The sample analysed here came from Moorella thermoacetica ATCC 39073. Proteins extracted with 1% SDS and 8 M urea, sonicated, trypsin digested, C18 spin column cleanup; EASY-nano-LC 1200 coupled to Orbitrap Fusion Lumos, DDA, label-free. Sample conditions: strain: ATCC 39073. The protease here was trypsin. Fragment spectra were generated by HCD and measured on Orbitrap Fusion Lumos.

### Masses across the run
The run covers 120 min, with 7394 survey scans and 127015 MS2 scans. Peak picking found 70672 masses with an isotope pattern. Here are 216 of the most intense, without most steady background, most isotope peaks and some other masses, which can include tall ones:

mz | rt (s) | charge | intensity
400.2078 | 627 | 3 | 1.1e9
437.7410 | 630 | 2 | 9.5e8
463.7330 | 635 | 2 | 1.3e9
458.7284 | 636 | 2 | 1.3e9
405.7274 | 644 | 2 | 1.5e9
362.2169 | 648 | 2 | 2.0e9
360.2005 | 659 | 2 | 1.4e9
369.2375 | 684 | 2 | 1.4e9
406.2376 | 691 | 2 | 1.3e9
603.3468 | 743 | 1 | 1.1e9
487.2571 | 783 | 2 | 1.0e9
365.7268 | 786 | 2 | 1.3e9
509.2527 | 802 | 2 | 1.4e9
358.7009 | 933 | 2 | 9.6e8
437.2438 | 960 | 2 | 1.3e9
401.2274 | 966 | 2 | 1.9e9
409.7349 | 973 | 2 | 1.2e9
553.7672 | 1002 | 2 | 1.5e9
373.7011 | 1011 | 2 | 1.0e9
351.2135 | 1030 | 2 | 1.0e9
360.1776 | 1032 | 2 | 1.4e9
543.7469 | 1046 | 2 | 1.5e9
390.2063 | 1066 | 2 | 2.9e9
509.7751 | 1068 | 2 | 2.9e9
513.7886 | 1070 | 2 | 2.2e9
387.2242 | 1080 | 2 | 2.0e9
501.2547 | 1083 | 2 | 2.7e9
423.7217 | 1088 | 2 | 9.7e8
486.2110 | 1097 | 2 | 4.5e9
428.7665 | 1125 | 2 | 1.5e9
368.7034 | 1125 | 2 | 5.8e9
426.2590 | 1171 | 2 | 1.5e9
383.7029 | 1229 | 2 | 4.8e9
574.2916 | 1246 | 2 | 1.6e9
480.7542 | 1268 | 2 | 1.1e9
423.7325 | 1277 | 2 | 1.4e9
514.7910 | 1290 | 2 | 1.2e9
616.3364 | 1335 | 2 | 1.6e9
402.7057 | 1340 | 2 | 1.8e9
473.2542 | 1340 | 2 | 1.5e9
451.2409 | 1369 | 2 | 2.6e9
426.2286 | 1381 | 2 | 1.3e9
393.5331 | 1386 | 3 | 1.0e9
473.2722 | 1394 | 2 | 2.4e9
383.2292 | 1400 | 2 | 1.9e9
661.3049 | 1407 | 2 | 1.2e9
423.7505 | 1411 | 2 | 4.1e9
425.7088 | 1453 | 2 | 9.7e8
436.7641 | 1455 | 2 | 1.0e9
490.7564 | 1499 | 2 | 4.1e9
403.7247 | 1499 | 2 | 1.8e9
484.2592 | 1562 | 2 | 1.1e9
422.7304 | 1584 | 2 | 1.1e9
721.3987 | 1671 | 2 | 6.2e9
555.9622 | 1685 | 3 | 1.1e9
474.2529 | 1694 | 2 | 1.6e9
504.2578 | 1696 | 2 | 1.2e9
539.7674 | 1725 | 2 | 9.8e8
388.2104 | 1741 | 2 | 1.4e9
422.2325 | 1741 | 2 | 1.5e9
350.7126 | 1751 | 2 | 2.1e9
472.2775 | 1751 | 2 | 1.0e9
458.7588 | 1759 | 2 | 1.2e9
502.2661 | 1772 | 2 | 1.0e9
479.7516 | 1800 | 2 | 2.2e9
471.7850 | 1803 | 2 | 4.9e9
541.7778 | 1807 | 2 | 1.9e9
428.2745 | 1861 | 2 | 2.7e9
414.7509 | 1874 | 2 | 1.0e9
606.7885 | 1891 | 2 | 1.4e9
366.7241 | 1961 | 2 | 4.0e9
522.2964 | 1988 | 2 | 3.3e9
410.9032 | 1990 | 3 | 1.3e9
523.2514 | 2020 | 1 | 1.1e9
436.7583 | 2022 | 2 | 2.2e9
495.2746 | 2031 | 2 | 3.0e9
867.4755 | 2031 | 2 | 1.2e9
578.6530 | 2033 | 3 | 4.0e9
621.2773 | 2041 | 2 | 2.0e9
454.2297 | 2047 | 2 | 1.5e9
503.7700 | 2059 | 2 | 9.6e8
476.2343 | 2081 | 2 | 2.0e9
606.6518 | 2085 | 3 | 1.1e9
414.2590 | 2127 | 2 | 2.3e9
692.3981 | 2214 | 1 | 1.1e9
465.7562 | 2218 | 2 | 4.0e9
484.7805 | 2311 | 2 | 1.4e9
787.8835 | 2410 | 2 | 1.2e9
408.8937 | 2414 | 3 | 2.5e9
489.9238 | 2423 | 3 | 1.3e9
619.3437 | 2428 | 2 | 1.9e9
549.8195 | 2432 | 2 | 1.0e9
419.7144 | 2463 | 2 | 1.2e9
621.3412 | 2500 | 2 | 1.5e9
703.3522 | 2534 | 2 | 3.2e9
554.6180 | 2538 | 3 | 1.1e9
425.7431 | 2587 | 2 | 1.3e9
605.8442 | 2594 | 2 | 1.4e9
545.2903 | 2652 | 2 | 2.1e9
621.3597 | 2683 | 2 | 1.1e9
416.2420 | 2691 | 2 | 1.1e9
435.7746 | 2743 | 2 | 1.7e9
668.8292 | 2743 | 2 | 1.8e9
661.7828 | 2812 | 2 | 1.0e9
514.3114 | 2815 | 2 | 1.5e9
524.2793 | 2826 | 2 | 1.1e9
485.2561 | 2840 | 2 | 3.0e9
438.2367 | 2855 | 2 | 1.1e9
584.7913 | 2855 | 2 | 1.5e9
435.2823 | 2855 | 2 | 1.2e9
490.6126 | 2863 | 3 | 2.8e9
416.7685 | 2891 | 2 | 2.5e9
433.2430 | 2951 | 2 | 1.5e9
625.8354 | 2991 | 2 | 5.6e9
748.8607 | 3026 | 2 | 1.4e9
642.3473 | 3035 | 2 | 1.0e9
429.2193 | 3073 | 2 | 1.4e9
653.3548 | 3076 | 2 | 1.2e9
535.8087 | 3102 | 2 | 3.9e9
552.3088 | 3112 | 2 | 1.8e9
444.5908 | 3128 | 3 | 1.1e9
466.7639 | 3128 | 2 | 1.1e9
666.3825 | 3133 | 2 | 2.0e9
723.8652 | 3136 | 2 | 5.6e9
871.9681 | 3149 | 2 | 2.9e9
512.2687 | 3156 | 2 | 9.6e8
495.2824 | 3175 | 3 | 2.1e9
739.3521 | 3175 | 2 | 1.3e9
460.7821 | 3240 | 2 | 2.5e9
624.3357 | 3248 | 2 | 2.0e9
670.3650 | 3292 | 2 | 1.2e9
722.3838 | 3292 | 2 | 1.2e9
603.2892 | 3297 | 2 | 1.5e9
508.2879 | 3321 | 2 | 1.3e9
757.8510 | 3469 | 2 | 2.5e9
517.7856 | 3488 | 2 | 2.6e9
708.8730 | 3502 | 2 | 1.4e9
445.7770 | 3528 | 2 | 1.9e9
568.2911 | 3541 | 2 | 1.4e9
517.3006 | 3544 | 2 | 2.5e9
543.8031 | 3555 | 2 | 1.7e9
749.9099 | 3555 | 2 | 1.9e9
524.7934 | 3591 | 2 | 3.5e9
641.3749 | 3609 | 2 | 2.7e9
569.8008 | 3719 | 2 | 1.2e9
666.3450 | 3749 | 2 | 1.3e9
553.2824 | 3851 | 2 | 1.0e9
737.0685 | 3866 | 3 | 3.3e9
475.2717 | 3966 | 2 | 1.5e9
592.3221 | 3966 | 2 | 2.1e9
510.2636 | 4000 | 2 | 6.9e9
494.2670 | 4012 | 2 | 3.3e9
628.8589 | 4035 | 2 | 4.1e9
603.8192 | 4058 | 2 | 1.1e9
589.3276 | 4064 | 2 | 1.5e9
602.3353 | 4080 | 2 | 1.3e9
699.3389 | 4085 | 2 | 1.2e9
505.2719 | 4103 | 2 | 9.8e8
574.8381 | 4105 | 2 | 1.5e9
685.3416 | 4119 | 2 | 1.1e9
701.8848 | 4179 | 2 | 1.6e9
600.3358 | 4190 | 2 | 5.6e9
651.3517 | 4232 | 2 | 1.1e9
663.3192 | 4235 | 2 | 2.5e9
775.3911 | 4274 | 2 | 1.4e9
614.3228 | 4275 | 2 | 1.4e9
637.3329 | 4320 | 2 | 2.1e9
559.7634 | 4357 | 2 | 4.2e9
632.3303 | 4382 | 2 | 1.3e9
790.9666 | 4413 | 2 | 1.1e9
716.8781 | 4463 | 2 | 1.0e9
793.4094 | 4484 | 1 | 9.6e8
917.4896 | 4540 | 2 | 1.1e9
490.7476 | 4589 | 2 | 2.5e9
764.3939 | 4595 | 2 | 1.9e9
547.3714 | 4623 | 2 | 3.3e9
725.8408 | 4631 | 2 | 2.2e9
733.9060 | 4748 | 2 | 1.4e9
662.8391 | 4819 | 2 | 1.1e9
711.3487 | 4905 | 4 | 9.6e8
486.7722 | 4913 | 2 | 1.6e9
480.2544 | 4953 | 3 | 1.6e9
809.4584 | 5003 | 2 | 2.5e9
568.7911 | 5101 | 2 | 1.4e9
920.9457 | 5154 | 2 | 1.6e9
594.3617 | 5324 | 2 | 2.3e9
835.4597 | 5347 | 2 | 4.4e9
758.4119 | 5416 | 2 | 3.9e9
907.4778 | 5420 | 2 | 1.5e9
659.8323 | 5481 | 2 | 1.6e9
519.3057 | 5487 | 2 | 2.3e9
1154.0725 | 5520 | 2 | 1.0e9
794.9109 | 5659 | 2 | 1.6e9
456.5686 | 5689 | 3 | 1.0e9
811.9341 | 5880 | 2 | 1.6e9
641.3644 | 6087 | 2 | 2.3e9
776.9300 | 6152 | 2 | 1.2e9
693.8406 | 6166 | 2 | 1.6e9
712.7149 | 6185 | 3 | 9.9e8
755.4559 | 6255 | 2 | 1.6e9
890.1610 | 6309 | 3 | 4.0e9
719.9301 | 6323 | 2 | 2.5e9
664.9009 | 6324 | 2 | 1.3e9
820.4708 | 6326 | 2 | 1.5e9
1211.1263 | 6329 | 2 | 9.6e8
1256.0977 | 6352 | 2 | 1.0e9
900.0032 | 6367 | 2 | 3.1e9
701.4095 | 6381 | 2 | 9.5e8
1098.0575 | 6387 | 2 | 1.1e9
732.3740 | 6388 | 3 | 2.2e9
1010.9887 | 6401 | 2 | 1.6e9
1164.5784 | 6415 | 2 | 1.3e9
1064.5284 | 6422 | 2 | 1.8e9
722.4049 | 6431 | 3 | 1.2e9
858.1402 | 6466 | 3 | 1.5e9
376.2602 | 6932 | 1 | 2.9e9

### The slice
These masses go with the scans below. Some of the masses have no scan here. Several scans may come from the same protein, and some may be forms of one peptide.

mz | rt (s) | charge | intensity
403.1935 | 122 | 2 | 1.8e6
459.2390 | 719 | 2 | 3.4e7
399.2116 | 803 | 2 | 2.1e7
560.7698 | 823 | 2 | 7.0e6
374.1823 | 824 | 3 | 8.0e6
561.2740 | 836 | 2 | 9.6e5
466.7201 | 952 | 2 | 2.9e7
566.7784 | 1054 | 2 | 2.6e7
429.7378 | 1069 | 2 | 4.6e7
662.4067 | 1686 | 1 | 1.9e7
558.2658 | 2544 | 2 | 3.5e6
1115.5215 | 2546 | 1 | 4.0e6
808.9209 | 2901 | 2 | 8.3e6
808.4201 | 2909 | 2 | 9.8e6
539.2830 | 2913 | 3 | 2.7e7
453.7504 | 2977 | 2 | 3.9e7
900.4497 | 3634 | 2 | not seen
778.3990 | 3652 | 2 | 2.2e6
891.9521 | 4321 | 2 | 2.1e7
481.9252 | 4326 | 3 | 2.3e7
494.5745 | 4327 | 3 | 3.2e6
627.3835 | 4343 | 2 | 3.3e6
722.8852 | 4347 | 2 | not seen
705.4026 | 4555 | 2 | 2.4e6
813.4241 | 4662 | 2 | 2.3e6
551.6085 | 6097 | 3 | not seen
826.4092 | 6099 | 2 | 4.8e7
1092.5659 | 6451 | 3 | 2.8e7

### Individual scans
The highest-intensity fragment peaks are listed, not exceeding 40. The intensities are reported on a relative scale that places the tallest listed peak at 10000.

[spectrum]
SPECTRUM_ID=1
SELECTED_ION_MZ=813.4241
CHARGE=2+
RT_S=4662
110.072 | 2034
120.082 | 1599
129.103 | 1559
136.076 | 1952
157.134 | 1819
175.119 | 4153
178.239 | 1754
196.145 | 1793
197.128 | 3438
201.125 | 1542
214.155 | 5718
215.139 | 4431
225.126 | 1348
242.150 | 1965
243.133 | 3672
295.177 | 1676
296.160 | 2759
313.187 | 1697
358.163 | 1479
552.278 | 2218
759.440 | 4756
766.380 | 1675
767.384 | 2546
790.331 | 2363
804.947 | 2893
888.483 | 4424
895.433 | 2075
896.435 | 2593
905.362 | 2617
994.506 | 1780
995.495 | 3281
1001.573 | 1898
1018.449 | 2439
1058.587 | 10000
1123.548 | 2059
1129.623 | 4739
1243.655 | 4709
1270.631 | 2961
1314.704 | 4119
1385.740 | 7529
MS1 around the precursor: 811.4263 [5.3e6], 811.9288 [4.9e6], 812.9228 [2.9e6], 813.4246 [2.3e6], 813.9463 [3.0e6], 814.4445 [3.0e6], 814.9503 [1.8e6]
Possible sequences: {"EIIFQVEGQGVYSR selected as M+1": "75%"}
Annotation: 120.08 [immonium F], 136.08 [immonium Y], 175.12 [y1+], 215.14 [a2+], 225.13 [b2-H2O+], 243.13 [b2+], 766.38 [y7+], 767.38 [y7+ isotope], 895.43 [y8+], 896.44 [y8+ isotope], 994.51 [y9+]

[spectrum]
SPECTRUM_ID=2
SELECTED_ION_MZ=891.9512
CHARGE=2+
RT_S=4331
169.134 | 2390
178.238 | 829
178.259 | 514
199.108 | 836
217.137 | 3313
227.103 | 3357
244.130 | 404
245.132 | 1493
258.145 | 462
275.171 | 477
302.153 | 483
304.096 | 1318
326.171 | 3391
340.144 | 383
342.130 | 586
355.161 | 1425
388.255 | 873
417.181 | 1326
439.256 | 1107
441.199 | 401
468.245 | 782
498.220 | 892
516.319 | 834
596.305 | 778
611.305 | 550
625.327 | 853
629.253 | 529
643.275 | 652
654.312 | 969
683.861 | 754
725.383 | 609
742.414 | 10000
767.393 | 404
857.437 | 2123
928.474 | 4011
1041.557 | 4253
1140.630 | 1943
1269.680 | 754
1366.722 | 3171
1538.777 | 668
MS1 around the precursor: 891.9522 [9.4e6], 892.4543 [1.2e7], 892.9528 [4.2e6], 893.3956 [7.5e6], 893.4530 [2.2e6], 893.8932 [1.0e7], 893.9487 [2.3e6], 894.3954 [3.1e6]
Possible sequences: {"LMGDPEVIADPEQLQK": "99%"}
Annotation: 199.11 [internal-PE-CO], 217.14 [a2+], 227.10 [internal-PE], 245.13 [b2+], 258.15 [y2-NH3+], 275.17 [y2+], 302.15 [b3+], 304.10 [internal-MGD], 326.17 [internal-PEV], 342.13 [internal-DPE], 355.16 [internal-PEQ], 388.26 [y3+], 417.18 [b4+], 439.26 [internal-PEVI], 441.20 [internal-DPEV], 468.25 [internal-PEQL], 516.32 [y4+], 596.31 [internal-PEQLQ], 643.28 [b6+], 683.86 [y12++], 725.38 [y6-NH3+], 742.41 [y6+], 857.44 [y7+], 928.47 [y8+], 1041.56 [y9+], 1140.63 [y10+], 1269.68 [y11+], 1366.72 [y12+], 1538.78 [y14+]

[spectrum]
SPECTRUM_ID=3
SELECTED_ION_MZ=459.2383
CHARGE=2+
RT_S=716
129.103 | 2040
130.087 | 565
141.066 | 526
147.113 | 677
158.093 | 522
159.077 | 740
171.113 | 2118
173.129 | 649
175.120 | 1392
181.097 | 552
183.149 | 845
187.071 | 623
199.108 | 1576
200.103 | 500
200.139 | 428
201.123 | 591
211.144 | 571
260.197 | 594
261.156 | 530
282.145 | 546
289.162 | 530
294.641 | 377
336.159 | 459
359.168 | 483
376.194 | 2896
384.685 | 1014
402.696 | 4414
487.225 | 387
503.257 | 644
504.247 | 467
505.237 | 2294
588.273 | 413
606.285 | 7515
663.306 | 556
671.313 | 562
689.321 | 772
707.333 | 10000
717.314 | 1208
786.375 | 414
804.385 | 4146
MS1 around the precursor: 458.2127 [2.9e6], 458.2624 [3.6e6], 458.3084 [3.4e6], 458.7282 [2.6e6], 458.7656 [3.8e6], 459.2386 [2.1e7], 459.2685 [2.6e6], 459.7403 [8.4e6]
Possible sequences: {"IPTTESGGR": "99%"}
Annotation: 158.09 [y1-NH3+], 171.11 [internal-PT-CO], 175.12 [y1+], 181.10 [internal-PT-H2O], 183.15 [a2+], 199.11 [internal-PT], 211.14 [b2+], 289.16 [y3+], 294.64 [y6-H2O++], 359.17 [y4-NH3+], 376.19 [y4+], 402.70 [y8++], 487.23 [y5-H2O+], 505.24 [y5+], 588.27 [y6-H2O+], 606.29 [y6+], 689.32 [y7-H2O+], 707.33 [y7+], 786.38 [y8-H2O+], 804.39 [y8+]

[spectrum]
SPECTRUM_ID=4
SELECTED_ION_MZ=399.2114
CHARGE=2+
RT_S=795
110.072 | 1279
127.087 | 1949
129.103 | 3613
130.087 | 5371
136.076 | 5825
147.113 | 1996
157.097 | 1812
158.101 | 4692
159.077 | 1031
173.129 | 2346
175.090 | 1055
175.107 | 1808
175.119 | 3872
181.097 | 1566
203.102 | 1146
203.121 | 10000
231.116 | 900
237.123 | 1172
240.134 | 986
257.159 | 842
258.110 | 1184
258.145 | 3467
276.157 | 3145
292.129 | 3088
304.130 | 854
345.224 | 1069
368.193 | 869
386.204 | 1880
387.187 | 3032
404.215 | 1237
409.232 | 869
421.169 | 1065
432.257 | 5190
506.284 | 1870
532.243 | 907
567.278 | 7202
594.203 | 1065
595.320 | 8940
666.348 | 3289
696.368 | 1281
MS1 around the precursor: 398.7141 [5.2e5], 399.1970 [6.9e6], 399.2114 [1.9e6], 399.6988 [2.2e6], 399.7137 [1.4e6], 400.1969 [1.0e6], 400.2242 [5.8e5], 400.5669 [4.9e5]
Possible sequences: {"TTYSAVR": "99%"}
Annotation: 136.08 [immonium Y], 175.11 [a2+], 175.12 [y1+], 203.10 [b2+], 240.13 [internal-SAV-H2O], 257.16 [y2-NH3+], 258.15 [internal-SAV], 345.22 [y3+], 432.26 [y4+], 595.32 [y5+], 696.37 [y6+]

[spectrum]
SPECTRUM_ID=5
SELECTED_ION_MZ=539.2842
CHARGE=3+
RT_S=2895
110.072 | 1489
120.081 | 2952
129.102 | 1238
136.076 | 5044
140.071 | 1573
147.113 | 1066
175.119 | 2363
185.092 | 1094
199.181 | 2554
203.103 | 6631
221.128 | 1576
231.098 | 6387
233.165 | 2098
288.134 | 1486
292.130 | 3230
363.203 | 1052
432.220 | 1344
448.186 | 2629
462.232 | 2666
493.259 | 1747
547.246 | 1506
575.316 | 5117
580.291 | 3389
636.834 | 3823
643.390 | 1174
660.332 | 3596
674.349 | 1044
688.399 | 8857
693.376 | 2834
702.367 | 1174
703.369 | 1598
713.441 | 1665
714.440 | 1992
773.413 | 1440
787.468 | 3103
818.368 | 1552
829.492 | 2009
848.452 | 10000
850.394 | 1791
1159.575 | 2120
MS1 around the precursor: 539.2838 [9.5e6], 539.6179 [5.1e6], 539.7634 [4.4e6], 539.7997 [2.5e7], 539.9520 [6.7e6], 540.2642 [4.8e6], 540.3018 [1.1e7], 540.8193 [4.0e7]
Possible sequences: {"TEIISSHPTELGGFK": "90%"}
Annotation: 110.07 [immonium H], 120.08 [immonium F], 129.10 [y1-H2O+], 147.11 [y1+], 203.10 [a2+], 231.10 [b2+], 493.26 [y9++], 580.29 [y11++], 636.83 [y12++], 693.38 [y13++], 848.45 [y8+], 1159.58 [y11+]
Apparently also in the isolation window: AGYVLITADR [z=2] - 175.12 [y1+], 292.13 [b3+], 462.23 [y4+], 575.32 [y5+], 688.40 [y6+], 787.47 [y7+]

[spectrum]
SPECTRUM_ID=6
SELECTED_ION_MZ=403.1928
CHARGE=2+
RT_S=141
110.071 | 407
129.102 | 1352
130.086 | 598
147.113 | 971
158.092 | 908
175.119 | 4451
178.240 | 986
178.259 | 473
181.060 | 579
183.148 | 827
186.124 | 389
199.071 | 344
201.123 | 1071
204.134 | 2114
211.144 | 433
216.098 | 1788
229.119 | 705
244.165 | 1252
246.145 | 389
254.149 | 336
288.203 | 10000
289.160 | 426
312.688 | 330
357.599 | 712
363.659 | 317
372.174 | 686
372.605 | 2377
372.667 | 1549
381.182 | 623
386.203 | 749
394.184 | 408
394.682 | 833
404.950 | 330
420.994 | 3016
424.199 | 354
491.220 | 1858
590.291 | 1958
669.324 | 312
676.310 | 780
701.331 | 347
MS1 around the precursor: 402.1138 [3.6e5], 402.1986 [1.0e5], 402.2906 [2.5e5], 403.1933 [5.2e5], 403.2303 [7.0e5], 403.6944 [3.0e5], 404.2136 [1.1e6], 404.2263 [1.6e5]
Possible sequences: {"SQVGSGDR": "90%"}
Annotation: 158.09 [y1-NH3+], 175.12 [y1+], 199.07 [b2-NH3+], 216.10 [b2+], 394.18 [precursor-H2O++], 394.68 [precursor-NH3++], 491.22 [y5+], 590.29 [y6+], 701.33 [y7-NH3+]

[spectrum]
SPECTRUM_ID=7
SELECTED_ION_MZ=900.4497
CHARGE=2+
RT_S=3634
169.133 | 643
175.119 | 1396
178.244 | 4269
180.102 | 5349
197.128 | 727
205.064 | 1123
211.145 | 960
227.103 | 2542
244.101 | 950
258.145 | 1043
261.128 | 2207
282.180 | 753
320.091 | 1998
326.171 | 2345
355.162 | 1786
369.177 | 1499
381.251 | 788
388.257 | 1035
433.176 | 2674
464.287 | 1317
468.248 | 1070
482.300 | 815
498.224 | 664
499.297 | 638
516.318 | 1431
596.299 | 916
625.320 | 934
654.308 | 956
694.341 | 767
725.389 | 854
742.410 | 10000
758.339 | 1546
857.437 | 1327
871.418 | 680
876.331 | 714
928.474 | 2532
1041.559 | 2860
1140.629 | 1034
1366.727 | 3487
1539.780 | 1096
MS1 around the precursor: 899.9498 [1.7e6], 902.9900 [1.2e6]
Possible sequences: {"LM[+15.9949]GDPEVIADPEQLQK selected as M+1": "99%"}
Annotation: 197.13 [b2-CH4SO+], 205.06 [internal-M[+15.9949]G], 227.10 [internal-PE], 258.15 [y2-NH3+], 261.13 [b2+], 320.09 [internal-M[+15.9949]GD], 326.17 [internal-PEV], 355.16 [internal-PEQ], 369.18 [b4-CH4SO+], 388.26 [y3+], 433.18 [b4+], 468.25 [internal-PEQL], 516.32 [y4+], 625.32 [internal-PEVIAD], 694.34 [b7-CH4SO+], 725.39 [y6-NH3+], 742.41 [y6+], 758.34 [b7+], 857.44 [y7+], 871.42 [b8+], 928.47 [y8+], 1041.56 [y9+], 1140.63 [y10+], 1366.73 [y12+]

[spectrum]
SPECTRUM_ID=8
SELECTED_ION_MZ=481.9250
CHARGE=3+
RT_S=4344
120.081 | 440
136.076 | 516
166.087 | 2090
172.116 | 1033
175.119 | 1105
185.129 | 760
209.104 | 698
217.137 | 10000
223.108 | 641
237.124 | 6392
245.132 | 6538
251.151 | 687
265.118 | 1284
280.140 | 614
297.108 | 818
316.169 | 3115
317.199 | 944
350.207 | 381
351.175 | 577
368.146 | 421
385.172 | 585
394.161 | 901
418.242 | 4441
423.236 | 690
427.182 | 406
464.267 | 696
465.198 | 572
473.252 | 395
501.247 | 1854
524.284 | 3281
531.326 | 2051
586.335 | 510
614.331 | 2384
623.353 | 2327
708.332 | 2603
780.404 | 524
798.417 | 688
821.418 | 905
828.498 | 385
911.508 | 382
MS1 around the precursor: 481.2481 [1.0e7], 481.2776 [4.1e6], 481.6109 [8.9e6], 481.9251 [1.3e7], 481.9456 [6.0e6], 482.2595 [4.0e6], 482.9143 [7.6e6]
Possible sequences: {"AHAALEDIVTTFR": "99%"}
Annotation: 120.08 [immonium F], 175.12 [y1+], 209.10 [b2+], 280.14 [b3+], 351.18 [b4+], 423.24 [y3+], 464.27 [b5+], 524.28 [y4+], 623.35 [y5+], 708.33 [b7+], 821.42 [b8+]
Apparently also in the isolation window: SYLHIPSIITAAR [z=3] - 418.24 [y4+], 501.25 [b4+], 531.33 [y5+], 614.33 [b5+], 798.42 [b7+], 828.50 [y8+]

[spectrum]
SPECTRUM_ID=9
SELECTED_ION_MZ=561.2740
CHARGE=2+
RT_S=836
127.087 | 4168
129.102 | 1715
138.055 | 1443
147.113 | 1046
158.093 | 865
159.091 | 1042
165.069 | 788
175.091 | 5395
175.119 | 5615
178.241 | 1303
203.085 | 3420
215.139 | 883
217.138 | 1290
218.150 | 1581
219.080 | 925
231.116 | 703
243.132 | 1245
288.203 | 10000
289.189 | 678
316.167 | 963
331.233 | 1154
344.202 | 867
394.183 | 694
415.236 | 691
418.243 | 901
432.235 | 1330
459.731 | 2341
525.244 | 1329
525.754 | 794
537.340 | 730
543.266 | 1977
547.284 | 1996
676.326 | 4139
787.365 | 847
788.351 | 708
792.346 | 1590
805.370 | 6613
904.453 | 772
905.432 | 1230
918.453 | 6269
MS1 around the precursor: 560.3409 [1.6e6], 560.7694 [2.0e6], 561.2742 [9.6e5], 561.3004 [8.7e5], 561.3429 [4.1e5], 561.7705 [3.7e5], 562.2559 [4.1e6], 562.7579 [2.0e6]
Possible sequences: {"AMLEEEKDR selected as M+1": "99%"}
Annotation: 158.09 [y1-NH3+], 175.09 [a2+], 175.12 [y1+], 203.09 [b2+], 215.14 [internal-LE-CO], 243.13 [internal-LE], 316.17 [b3+], 394.18 [y6-H2O++], 418.24 [y3+], 459.73 [y7++], 547.28 [y4+], 676.33 [y5+], 787.37 [y6-H2O+], 805.37 [y6+], 918.45 [y7+]

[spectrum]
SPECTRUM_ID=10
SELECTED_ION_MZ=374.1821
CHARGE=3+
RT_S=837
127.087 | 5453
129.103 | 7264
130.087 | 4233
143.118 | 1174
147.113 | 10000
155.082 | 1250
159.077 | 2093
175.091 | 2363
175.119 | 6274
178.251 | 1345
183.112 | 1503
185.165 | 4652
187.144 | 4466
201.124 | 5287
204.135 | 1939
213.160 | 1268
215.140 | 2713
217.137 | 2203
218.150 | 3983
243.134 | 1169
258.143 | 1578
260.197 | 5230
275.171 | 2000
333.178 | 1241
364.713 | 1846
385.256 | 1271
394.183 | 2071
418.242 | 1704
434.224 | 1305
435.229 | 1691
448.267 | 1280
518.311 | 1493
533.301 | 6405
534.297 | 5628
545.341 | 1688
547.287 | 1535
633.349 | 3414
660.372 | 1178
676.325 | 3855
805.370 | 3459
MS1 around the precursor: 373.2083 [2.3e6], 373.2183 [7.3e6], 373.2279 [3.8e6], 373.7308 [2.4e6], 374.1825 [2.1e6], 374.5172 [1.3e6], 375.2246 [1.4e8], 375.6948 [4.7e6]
Possible sequences: {"AMLEEEKDR": "99%"}
Annotation: 175.09 [a2+], 175.12 [y1+], 394.18 [y6-H2O++], 418.24 [y3+], 547.29 [y4+], 676.33 [y5+], 805.37 [y6+]

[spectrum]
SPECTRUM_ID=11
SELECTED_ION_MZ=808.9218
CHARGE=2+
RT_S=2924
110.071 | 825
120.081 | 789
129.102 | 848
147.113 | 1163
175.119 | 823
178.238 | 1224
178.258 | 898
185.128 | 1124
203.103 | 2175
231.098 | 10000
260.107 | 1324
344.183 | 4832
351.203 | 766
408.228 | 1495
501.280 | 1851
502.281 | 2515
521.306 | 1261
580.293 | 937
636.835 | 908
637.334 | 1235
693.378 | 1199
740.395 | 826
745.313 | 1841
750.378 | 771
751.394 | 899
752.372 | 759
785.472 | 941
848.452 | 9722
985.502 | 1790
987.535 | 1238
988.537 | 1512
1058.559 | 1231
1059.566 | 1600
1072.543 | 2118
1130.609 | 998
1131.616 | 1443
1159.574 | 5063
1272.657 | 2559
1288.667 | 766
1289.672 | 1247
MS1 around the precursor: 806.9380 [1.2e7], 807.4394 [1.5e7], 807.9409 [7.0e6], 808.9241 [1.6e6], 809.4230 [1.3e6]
Possible sequences: {"TEIISSHPTELGGFK selected as M+1": "99%"}
Annotation: 110.07 [immonium H], 120.08 [immonium F], 129.10 [y1-H2O+], 147.11 [y1+], 203.10 [a2+], 231.10 [b2+], 344.18 [b3+], 351.20 [y3+], 408.23 [y4+], 521.31 [y5+], 580.29 [y11++], 636.84 [y12++], 637.33 [y12++ isotope], 693.38 [y13++], 750.38 [b7-H2O+], 751.39 [y7+], 848.45 [y8+], 985.50 [y9+], 1072.54 [y10+], 1159.57 [y11+], 1272.66 [y12+]

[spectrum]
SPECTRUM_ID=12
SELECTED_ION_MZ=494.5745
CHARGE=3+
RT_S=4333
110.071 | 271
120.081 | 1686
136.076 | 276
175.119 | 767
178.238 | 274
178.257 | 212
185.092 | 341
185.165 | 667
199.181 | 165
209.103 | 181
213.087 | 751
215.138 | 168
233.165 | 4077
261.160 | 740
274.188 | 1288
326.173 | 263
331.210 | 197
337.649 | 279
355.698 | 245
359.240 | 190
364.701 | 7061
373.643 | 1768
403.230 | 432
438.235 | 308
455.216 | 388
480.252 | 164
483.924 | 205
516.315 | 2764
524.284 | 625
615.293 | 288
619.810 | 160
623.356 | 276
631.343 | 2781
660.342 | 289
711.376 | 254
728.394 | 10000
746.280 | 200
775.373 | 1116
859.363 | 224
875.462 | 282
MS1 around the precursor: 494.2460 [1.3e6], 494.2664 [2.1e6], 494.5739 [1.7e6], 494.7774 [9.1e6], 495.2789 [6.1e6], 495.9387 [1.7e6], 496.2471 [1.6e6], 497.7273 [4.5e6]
Possible sequences: {"AHAALEDIVTTFR plus a calcium ion in place of two protons (+37.947 Da), site not determined": "40%"}
Annotation: 110.07 [immonium H], 120.08 [immonium F], 175.12 [y1+], 209.10 [b2+], 373.64 [b7++], 524.28 [y4+], 623.36 [y5+], 746.28 [b7+], 859.36 [b8+]

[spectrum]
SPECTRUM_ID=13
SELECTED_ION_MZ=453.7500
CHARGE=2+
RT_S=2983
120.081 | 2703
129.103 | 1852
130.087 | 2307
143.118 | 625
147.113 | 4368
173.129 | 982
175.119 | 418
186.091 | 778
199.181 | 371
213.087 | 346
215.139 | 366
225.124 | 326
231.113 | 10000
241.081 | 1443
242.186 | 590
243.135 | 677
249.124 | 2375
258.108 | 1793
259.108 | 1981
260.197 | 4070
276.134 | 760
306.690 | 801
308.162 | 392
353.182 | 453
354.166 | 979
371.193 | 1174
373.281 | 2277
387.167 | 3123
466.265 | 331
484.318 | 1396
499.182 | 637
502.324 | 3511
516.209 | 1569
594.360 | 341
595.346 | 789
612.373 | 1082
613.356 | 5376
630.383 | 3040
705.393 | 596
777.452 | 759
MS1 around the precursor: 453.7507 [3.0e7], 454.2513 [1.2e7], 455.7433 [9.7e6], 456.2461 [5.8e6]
Possible sequences: {"EFQELLK": "99%"}
Annotation: 120.08 [immonium F], 129.10 [y1-H2O+], 130.09 [y1-NH3+], 147.11 [y1+], 215.14 [internal-EL-CO], 225.12 [internal-EL-H2O], 242.19 [y2-H2O+], 243.14 [internal-EL], 249.12 [a2+], 258.11 [internal-QE], 259.11 [b2-H2O+], 260.20 [y2+], 276.13 [internal-FQ], 306.69 [y5-H2O++], 353.18 [internal-QEL-H2O], 371.19 [internal-QEL], 373.28 [y3+], 387.17 [b3-H2O+], 484.32 [y4-H2O+], 502.32 [y4+], 516.21 [b4-H2O+], 612.37 [y5-H2O+], 613.36 [y5-NH3+], 630.38 [y5+], 777.45 [y6+]

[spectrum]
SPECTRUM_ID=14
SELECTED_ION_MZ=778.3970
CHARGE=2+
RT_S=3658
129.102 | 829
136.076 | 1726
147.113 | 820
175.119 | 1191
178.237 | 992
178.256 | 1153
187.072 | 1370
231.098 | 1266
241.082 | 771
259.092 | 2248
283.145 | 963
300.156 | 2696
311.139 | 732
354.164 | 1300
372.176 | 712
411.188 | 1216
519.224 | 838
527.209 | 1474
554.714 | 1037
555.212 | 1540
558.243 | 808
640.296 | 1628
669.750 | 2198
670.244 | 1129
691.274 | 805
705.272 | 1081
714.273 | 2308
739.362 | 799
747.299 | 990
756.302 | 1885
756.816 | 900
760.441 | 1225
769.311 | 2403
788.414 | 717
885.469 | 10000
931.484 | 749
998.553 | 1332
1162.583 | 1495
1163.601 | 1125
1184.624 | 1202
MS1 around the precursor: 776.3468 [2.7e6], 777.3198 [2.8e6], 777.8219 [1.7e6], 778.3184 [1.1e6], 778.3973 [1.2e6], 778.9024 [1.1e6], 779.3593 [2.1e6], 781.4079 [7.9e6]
Possible sequences: {"EELGEIPGNEEIVK": "45%", "EELGELPGNEEIVK": "45%"}
Mass alone cannot separate the I and L versions.
Annotation under the best match: 129.10 [y1-H2O+], 147.11 [y1+], 231.10 [a2+], 241.08 [b2-H2O+], 259.09 [b2+], 300.16 [internal-ELG], 354.16 [b3-H2O+], 372.18 [b3+], 411.19 [b4-H2O+], 527.21 [internal-PGNEE], 558.24 [b5+], 640.30 [internal-PGNEEI], 788.41 [y7+], 885.47 [y8+], 998.55 [y9+], 1184.62 [y11+]

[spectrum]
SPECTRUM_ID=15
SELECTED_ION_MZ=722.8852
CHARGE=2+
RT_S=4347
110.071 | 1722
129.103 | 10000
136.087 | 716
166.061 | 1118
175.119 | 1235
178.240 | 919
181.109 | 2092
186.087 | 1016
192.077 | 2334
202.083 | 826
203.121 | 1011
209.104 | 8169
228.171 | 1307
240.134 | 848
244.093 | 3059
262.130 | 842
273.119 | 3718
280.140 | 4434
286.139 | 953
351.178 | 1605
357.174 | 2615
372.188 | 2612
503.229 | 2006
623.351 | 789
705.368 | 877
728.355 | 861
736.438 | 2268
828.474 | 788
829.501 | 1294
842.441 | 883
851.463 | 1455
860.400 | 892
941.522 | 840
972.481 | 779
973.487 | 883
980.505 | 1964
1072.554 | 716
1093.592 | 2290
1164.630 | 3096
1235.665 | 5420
Possible sequences: {"AHAALEDIVTTFR selected as M+1": "99%"}
Annotation: 110.07 [immonium H], 175.12 [y1+], 181.11 [a2+], 209.10 [b2+], 262.13 [b3-H2O+], 280.14 [b3+], 351.18 [b4+], 623.35 [y5+], 736.44 [y6+], 851.46 [y7+], 980.51 [y8+], 1093.59 [y9+], 1164.63 [y10+], 1235.67 [y11+]

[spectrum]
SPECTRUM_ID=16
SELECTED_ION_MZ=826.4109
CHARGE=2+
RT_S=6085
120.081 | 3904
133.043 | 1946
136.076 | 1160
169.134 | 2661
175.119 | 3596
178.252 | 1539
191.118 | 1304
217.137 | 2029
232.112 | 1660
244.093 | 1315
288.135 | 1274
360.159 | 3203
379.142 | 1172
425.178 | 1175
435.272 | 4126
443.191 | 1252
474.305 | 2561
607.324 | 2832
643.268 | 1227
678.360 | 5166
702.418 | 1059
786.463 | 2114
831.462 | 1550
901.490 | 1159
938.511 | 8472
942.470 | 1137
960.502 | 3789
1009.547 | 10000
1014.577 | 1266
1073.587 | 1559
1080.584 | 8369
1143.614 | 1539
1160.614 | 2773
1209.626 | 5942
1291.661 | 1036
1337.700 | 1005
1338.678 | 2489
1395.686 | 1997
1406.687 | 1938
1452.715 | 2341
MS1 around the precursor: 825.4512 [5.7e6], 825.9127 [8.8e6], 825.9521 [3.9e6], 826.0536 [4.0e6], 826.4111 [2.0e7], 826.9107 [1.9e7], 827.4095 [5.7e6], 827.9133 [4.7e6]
Possible sequences: {"AGAGGEEAALFAGDLFR": "99%"}
Annotation: 120.08 [immonium F], 175.12 [y1+], 244.09 [internal-GGE], 425.18 [b6-H2O+], 435.27 [y3+], 443.19 [b6+], 607.32 [y5+], 643.27 [b8+], 678.36 [y6+], 938.51 [y8+], 1009.55 [y9+], 1080.58 [y10+], 1209.63 [y11+], 1338.68 [y12+], 1395.69 [y13+], 1452.72 [y14+]
Apparently also in the isolation window: LMDMSIEELDLSVR [z=2] - 360.16 [b3+], 474.31 [y4+], 702.42 [y6+], 831.46 [y7+], 960.50 [y8+], 1073.59 [y9+], 1160.61 [y10+], 1291.66 [y11+], 1406.69 [y12+]

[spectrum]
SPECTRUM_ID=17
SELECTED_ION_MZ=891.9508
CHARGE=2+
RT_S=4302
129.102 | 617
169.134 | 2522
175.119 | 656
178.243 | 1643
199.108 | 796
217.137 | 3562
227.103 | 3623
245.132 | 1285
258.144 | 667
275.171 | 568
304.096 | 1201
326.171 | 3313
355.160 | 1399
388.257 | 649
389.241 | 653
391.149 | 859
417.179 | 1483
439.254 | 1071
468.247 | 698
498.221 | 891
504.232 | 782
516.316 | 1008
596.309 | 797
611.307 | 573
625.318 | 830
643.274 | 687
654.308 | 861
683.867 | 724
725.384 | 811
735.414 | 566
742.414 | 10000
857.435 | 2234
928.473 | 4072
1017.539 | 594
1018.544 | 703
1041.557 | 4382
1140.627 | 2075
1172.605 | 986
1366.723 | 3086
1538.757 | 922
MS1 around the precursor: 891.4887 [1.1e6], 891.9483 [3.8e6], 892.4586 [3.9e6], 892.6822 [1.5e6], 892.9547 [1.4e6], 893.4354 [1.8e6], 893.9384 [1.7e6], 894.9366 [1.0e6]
The same precursor as scan 2 and at about the same time. The peaks in common include scan 2's y6+, y7+, y8+, y9+, y10+, y12+, y12++ and y14+.
Possible sequences: {"LMGDPEVIADPEQLQK": "99%"}
Annotation: 129.10 [y1-H2O+], 199.11 [internal-PE-CO], 217.14 [a2+], 227.10 [internal-PE], 245.13 [b2+], 258.14 [y2-NH3+], 275.17 [y2+], 304.10 [internal-MGD], 326.17 [internal-PEV], 355.16 [internal-PEQ], 388.26 [y3+], 417.18 [b4+], 439.25 [internal-PEVI], 468.25 [internal-PEQL], 516.32 [y4+], 625.32 [internal-PEVIAD], 643.27 [b6+], 683.87 [y12++], 725.38 [y6-NH3+], 742.41 [y6+], 857.44 [y7+], 928.47 [y8+], 1041.56 [y9+], 1140.63 [y10+], 1366.72 [y12+], 1538.76 [y14+]

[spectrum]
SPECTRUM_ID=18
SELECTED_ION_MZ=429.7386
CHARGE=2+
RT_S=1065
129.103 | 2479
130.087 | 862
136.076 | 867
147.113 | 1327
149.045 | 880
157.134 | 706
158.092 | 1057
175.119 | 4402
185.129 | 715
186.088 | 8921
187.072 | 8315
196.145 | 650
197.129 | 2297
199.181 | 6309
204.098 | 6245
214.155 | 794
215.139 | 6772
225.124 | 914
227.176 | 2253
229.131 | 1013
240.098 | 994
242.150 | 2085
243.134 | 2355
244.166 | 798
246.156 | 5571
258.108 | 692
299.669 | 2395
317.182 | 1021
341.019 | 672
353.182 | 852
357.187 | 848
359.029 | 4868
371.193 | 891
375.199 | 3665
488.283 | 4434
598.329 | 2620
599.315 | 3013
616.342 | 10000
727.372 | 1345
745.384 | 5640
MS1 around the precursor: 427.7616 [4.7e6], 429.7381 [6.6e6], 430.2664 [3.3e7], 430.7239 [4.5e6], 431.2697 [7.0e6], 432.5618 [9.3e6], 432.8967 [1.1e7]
Possible sequences: {"LEQIEAR": "95%"}
Annotation: 158.09 [y1-NH3+], 175.12 [y1+], 214.16 [internal-QI-CO], 215.14 [a2+], 225.12 [b2-H2O+], 229.13 [y2-NH3+], 240.10 [internal-EQ-H2O], 242.15 [internal-QI], 243.13 [b2+], 246.16 [y2+], 258.11 [internal-EQ], 299.67 [y5-H2O++], 353.18 [b3-H2O+], 357.19 [y3-H2O+], 371.19 [b3+], 375.20 [y3+], 488.28 [y4+], 598.33 [y5-H2O+], 599.32 [y5-NH3+], 616.34 [y5+], 727.37 [y6-H2O+], 745.38 [y6+]

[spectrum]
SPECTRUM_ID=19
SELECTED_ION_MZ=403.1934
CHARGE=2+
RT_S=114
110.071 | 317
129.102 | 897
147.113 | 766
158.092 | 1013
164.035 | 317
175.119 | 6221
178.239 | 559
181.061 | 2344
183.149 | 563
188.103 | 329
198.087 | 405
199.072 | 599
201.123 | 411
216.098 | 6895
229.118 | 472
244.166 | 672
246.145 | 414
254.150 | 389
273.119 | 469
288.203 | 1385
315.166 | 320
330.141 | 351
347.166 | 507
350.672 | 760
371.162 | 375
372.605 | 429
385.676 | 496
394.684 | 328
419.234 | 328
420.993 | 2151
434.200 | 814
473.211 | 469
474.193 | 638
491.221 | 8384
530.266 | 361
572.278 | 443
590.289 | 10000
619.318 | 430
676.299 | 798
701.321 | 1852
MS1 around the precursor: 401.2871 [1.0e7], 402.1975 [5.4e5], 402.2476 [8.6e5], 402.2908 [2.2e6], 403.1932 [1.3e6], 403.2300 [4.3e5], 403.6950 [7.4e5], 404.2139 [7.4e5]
The same precursor as scan 6 and at about the same time. The peaks in common include scan 6's b2+, y1+, y5+ and y6+.
Possible sequences: {"SQVGSGDR": "99%"}
Annotation: 158.09 [y1-NH3+], 175.12 [y1+], 188.10 [a2+], 198.09 [b2-H2O+], 199.07 [b2-NH3+], 216.10 [b2+], 273.12 [y2-NH3+], 315.17 [b3+], 330.14 [y3-NH3+], 347.17 [y3+], 350.67 [y7-H2O++], 394.68 [precursor-NH3++], 434.20 [y4+], 473.21 [y5-H2O+], 474.19 [y5-NH3+], 491.22 [y5+], 572.28 [y6-H2O+], 590.29 [y6+], 701.32 [y7-NH3+]

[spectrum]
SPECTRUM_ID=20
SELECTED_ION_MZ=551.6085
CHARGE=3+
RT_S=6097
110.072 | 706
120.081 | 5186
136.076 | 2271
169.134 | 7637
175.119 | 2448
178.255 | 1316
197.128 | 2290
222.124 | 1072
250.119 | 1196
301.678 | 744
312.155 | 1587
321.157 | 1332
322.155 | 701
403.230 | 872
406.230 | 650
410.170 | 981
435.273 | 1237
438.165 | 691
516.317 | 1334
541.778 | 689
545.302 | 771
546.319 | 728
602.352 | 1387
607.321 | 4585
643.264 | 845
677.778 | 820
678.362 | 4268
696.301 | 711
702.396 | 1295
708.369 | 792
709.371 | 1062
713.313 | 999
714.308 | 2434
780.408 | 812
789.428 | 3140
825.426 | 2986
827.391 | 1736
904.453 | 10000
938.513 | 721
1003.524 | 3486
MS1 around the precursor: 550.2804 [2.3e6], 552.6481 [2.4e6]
Possible sequences: {"AGAGGEEAALFAGDLFR selected as M+1": "90%"}
Annotation: 120.08 [immonium F], 175.12 [y1+], 435.27 [y3+], 607.32 [y5+], 643.26 [b8+], 678.36 [y6+], 696.30 [b9-H2O+], 714.31 [b9+], 825.43 [y7+], 827.39 [b10+], 938.51 [y8+]

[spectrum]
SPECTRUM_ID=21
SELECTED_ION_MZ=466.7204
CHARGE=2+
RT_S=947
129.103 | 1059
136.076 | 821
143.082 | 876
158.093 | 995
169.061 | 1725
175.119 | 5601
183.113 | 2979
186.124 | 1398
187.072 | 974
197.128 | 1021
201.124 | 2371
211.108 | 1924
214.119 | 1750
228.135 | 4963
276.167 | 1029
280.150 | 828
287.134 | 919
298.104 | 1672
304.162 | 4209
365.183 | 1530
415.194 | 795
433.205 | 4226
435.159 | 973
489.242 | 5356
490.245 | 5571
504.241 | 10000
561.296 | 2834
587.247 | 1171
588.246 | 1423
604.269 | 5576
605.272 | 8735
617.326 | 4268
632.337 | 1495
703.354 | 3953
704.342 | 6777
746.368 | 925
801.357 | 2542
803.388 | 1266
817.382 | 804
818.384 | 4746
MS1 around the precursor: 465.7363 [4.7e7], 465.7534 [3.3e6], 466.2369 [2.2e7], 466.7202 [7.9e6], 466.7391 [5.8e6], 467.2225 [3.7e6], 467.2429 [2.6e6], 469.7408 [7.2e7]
Possible sequences: {"EGELAEER": "99%"}
Annotation: 158.09 [y1-NH3+], 169.06 [b2-H2O+], 175.12 [y1+], 187.07 [b2+], 287.13 [y2-NH3+], 298.10 [b3-H2O+], 304.16 [y2+], 415.19 [y3-H2O+], 433.21 [y3+], 504.24 [y4+], 617.33 [y5+], 746.37 [y6+], 803.39 [y7+]

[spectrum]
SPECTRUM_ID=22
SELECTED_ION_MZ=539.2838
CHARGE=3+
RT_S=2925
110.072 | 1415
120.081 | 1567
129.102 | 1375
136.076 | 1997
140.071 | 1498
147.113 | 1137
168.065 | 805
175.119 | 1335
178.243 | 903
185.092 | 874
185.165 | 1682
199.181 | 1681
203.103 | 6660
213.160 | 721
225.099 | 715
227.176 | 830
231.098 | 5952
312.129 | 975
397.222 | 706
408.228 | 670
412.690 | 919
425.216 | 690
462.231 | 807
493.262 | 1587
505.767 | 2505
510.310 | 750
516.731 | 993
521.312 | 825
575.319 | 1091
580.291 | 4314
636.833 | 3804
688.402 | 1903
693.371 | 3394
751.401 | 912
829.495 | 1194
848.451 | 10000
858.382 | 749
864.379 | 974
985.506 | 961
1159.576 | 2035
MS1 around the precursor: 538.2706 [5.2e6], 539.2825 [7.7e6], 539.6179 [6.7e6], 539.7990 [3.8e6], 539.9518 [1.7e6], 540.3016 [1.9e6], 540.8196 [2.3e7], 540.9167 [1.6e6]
The same precursor as scan 5 and at about the same time. The peaks in common include scan 5's b2+, y1+, y8+, y9++, y11+, y11++, y12++ and y13++.
Possible sequences: {"TEIISSHPTELGGFK": "99%"}
Annotation: 110.07 [immonium H], 120.08 [immonium F], 129.10 [y1-H2O+], 147.11 [y1+], 199.18 [internal-II-CO], 203.10 [a2+], 225.10 [internal-SH], 227.18 [internal-II], 231.10 [b2+], 312.13 [internal-SSH], 408.23 [y4+], 425.22 [internal-ISSH], 493.26 [y9++], 521.31 [y5+], 580.29 [y11++], 636.83 [y12++], 693.37 [y13++], 751.40 [y7+], 848.45 [y8+], 985.51 [y9+], 1159.58 [y11+]

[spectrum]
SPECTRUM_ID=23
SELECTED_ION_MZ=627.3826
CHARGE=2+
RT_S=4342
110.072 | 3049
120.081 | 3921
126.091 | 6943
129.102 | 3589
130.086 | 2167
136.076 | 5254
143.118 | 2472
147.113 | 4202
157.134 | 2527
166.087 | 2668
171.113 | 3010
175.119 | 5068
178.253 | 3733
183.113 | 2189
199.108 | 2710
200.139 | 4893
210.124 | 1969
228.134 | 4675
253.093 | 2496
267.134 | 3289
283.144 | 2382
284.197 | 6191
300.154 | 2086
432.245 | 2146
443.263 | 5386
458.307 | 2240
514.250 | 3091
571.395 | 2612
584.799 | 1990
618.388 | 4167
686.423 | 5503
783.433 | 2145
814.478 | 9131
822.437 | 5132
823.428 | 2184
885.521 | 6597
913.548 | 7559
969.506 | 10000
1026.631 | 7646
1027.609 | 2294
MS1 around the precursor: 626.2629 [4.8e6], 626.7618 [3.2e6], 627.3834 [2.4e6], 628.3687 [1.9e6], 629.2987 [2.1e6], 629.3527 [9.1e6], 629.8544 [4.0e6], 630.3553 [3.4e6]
Possible sequences: {"QVIVQDIAVLR": "99%"}
Annotation: 175.12 [y1+], 200.14 [a2+], 210.12 [b2-H2O+], 228.13 [b2+], 284.20 [internal-IAV], 300.15 [internal-DIA], 458.31 [y4+], 571.40 [y5+], 686.42 [y6+], 814.48 [y7+], 913.55 [y8+], 1026.63 [y9+]

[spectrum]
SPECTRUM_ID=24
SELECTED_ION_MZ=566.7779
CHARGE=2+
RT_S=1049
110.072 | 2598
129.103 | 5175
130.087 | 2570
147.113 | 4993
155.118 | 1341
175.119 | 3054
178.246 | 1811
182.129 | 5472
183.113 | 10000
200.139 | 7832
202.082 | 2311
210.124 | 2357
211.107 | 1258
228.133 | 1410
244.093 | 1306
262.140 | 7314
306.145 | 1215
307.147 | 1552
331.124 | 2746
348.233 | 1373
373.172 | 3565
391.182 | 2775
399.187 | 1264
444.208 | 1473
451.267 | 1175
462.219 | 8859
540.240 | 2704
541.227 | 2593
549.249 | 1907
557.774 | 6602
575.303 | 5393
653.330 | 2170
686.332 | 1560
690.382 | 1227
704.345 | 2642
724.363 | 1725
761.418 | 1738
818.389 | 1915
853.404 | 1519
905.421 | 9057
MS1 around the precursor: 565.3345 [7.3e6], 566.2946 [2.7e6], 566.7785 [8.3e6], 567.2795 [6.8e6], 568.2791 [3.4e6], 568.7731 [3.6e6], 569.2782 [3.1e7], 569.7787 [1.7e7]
Possible sequences: {"QVSNELAEDK": "99%"}
Annotation: 129.10 [y1-H2O+], 130.09 [y1-NH3+], 147.11 [y1+], 200.14 [a2+], 202.08 [internal-SN], 210.12 [b2-H2O+], 211.11 [b2-NH3+], 228.13 [b2+], 244.09 [internal-NE], 262.14 [y2+], 331.12 [internal-SNE], 373.17 [y3-H2O+], 391.18 [y3+], 444.21 [y4-H2O+], 462.22 [y4+], 540.24 [b5-H2O+], 541.23 [b5-NH3+], 557.77 [precursor-H2O++], 575.30 [y5+], 653.33 [b6-H2O+], 686.33 [y6-H2O+], 704.35 [y6+], 724.36 [b7-H2O+], 818.39 [y7+], 853.40 [b8-H2O+], 905.42 [y8+]

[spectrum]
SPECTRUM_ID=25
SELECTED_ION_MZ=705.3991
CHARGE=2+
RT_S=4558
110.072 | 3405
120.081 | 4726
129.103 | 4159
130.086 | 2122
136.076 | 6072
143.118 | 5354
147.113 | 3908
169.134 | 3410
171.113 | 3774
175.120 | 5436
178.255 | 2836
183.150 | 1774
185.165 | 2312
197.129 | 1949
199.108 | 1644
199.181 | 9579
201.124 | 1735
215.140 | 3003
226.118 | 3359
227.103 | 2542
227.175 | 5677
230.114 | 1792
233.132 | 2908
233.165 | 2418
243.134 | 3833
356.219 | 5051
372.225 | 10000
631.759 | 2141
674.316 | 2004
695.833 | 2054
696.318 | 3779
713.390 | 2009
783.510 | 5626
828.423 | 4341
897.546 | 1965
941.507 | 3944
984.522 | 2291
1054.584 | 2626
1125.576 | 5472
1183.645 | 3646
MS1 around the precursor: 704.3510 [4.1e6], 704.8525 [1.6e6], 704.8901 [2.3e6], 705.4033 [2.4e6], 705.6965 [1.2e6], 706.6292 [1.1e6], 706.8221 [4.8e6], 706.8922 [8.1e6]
Possible sequences: {"ILELLDNNLPQK": "90%"}
Annotation: 129.10 [y1-H2O+], 130.09 [y1-NH3+], 147.11 [y1+], 199.18 [a2+], 227.18 [b2+], 356.22 [b3+], 372.23 [y3+], 713.39 [y6+], 828.42 [y7+], 941.51 [y8+], 1054.58 [y9+], 1183.65 [y10+]

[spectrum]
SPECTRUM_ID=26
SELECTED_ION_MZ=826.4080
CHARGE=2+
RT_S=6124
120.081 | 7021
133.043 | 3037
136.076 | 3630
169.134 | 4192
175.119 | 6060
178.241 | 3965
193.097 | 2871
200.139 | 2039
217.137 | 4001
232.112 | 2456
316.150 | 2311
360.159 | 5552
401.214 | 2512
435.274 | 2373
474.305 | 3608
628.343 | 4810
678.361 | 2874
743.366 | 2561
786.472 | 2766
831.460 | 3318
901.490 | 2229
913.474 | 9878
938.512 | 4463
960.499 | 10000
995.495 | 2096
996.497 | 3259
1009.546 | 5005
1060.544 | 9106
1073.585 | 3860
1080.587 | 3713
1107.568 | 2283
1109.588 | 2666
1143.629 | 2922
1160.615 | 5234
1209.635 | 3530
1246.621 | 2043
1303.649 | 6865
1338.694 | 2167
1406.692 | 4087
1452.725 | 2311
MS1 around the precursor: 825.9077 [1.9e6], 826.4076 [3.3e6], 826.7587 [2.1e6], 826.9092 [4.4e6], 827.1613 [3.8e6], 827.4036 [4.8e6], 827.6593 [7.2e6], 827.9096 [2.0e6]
Same precursor as scan 16. Recurring here: that scan's y3+, y6+, y8+, y9+, y10+, y11+, y12+ and y14+.
Possible sequences: {"AGAGGEEAALFAGDLFR": "99%"}
Annotation: 120.08 [immonium F], 175.12 [y1+], 435.27 [y3+], 678.36 [y6+], 938.51 [y8+], 1009.55 [y9+], 1080.59 [y10+], 1209.64 [y11+], 1338.69 [y12+], 1452.73 [y14+]

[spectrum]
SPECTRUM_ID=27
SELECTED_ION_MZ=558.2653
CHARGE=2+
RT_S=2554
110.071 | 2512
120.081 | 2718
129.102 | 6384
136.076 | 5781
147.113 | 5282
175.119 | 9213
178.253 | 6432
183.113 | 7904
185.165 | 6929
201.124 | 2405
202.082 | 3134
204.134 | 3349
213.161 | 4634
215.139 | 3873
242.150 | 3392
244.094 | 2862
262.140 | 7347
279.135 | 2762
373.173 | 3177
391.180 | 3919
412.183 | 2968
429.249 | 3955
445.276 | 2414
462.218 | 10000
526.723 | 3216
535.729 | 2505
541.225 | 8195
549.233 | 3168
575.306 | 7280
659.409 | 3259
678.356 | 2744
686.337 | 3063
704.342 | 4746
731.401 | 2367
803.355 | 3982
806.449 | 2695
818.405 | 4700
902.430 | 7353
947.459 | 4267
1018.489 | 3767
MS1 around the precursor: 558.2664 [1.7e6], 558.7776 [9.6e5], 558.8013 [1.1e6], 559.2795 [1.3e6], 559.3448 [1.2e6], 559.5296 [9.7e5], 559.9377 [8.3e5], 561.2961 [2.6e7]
Relative to scan 24, the neutral mass is about 17.03 Da lighter. The peaks in common include that scan's y1+, y2+, y3+, y4+, y5+ and y6+.
Possible sequences: {"[-17.0265]-QVSNELAEDK": "99%"}
Annotation: 129.10 [y1-H2O+], 147.11 [y1+], 183.11 [a2+], 262.14 [y2+], 373.17 [y3-H2O+], 391.18 [y3+], 412.18 [b4+], 462.22 [y4+], 541.23 [b5+], 575.31 [y5+], 686.34 [y6-H2O+], 704.34 [y6+]

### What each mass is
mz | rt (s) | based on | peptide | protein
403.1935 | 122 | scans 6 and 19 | SQVGSGDR | prfA
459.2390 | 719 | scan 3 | IPTTESGGR | prfA
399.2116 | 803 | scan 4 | TTYSAVR | prfA
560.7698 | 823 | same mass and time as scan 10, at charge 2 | AMLEEEKDR | prfA
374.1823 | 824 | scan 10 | AMLEEEKDR | prfA
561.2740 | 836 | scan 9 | AMLEEEKDR selected as M+1 | prfA
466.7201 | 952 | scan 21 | EGELAEER | prfA
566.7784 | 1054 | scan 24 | QVSNELAEDK | prfA
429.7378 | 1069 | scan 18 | LEQIEAR | prfA
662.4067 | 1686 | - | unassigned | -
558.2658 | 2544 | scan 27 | [-17.0265]-QVSNELAEDK | prfA
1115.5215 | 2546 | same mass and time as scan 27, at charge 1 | [-17.0265]-QVSNELAEDK | prfA
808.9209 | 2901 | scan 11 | TEIISSHPTELGGFK selected as M+1 | prfA
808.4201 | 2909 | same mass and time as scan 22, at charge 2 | TEIISSHPTELGGFK | prfA
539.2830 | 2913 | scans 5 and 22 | TEIISSHPTELGGFK | prfA
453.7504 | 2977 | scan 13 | EFQELLK | prfA
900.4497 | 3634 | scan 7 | LM[+15.9949]GDPEVIADPEQLQK selected as M+1 | prfA
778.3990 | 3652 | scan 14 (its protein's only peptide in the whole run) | EELGEIPGNEEIVK (I or L uncertain) | Uncharacterized protein (A0A1D7XAX3) (rests on one peptide)
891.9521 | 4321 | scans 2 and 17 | LMGDPEVIADPEQLQK | prfA
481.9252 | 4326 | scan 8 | AHAALEDIVTTFR | prfA
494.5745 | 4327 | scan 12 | AHAALEDIVTTFR and a calcium ion in place of two protons (+37.947 Da), position not fixed by the fragments (only a guess) | prfA, if the peptide is right
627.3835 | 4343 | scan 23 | QVIVQDIAVLR | 3H (Q2RM93)
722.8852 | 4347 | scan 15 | AHAALEDIVTTFR selected as M+1 | prfA
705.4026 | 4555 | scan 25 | ILELLDNNLPQK | 3H (Q2RM93)
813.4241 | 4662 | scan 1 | EIIFQVEGQGVYSR selected as M+1 (uncertain) | prfA, if the peptide is right
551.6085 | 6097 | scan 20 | AGAGGEEAALFAGDLFR selected as M+1 | prfA
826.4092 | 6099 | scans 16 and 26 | AGAGGEEAALFAGDLFR | prfA
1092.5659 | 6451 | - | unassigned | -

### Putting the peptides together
- Scans 2, 3, 4, 5, 6, 7, 8, 9, 10, 11, 13, 15, 16, 17, 18, 19, 20, 21, 22, 24, 26 and 27: 12 peptides of Peptide chain release factor 1 (prfA, Q2RFW0). These scans cover residues 5-11, 18-33, 37-49, 53-78, 116-132, 145-159, 186-194, 237-243, 285-292 and 294-301 of its 356 residues. Scans 1 and 12 may belong here too.
- Scans 23 and 25: 2 peptides of 3H (Moth_0107, Q2RM93). These scans cover residues 10-21 and 34-44 of its 169 residues.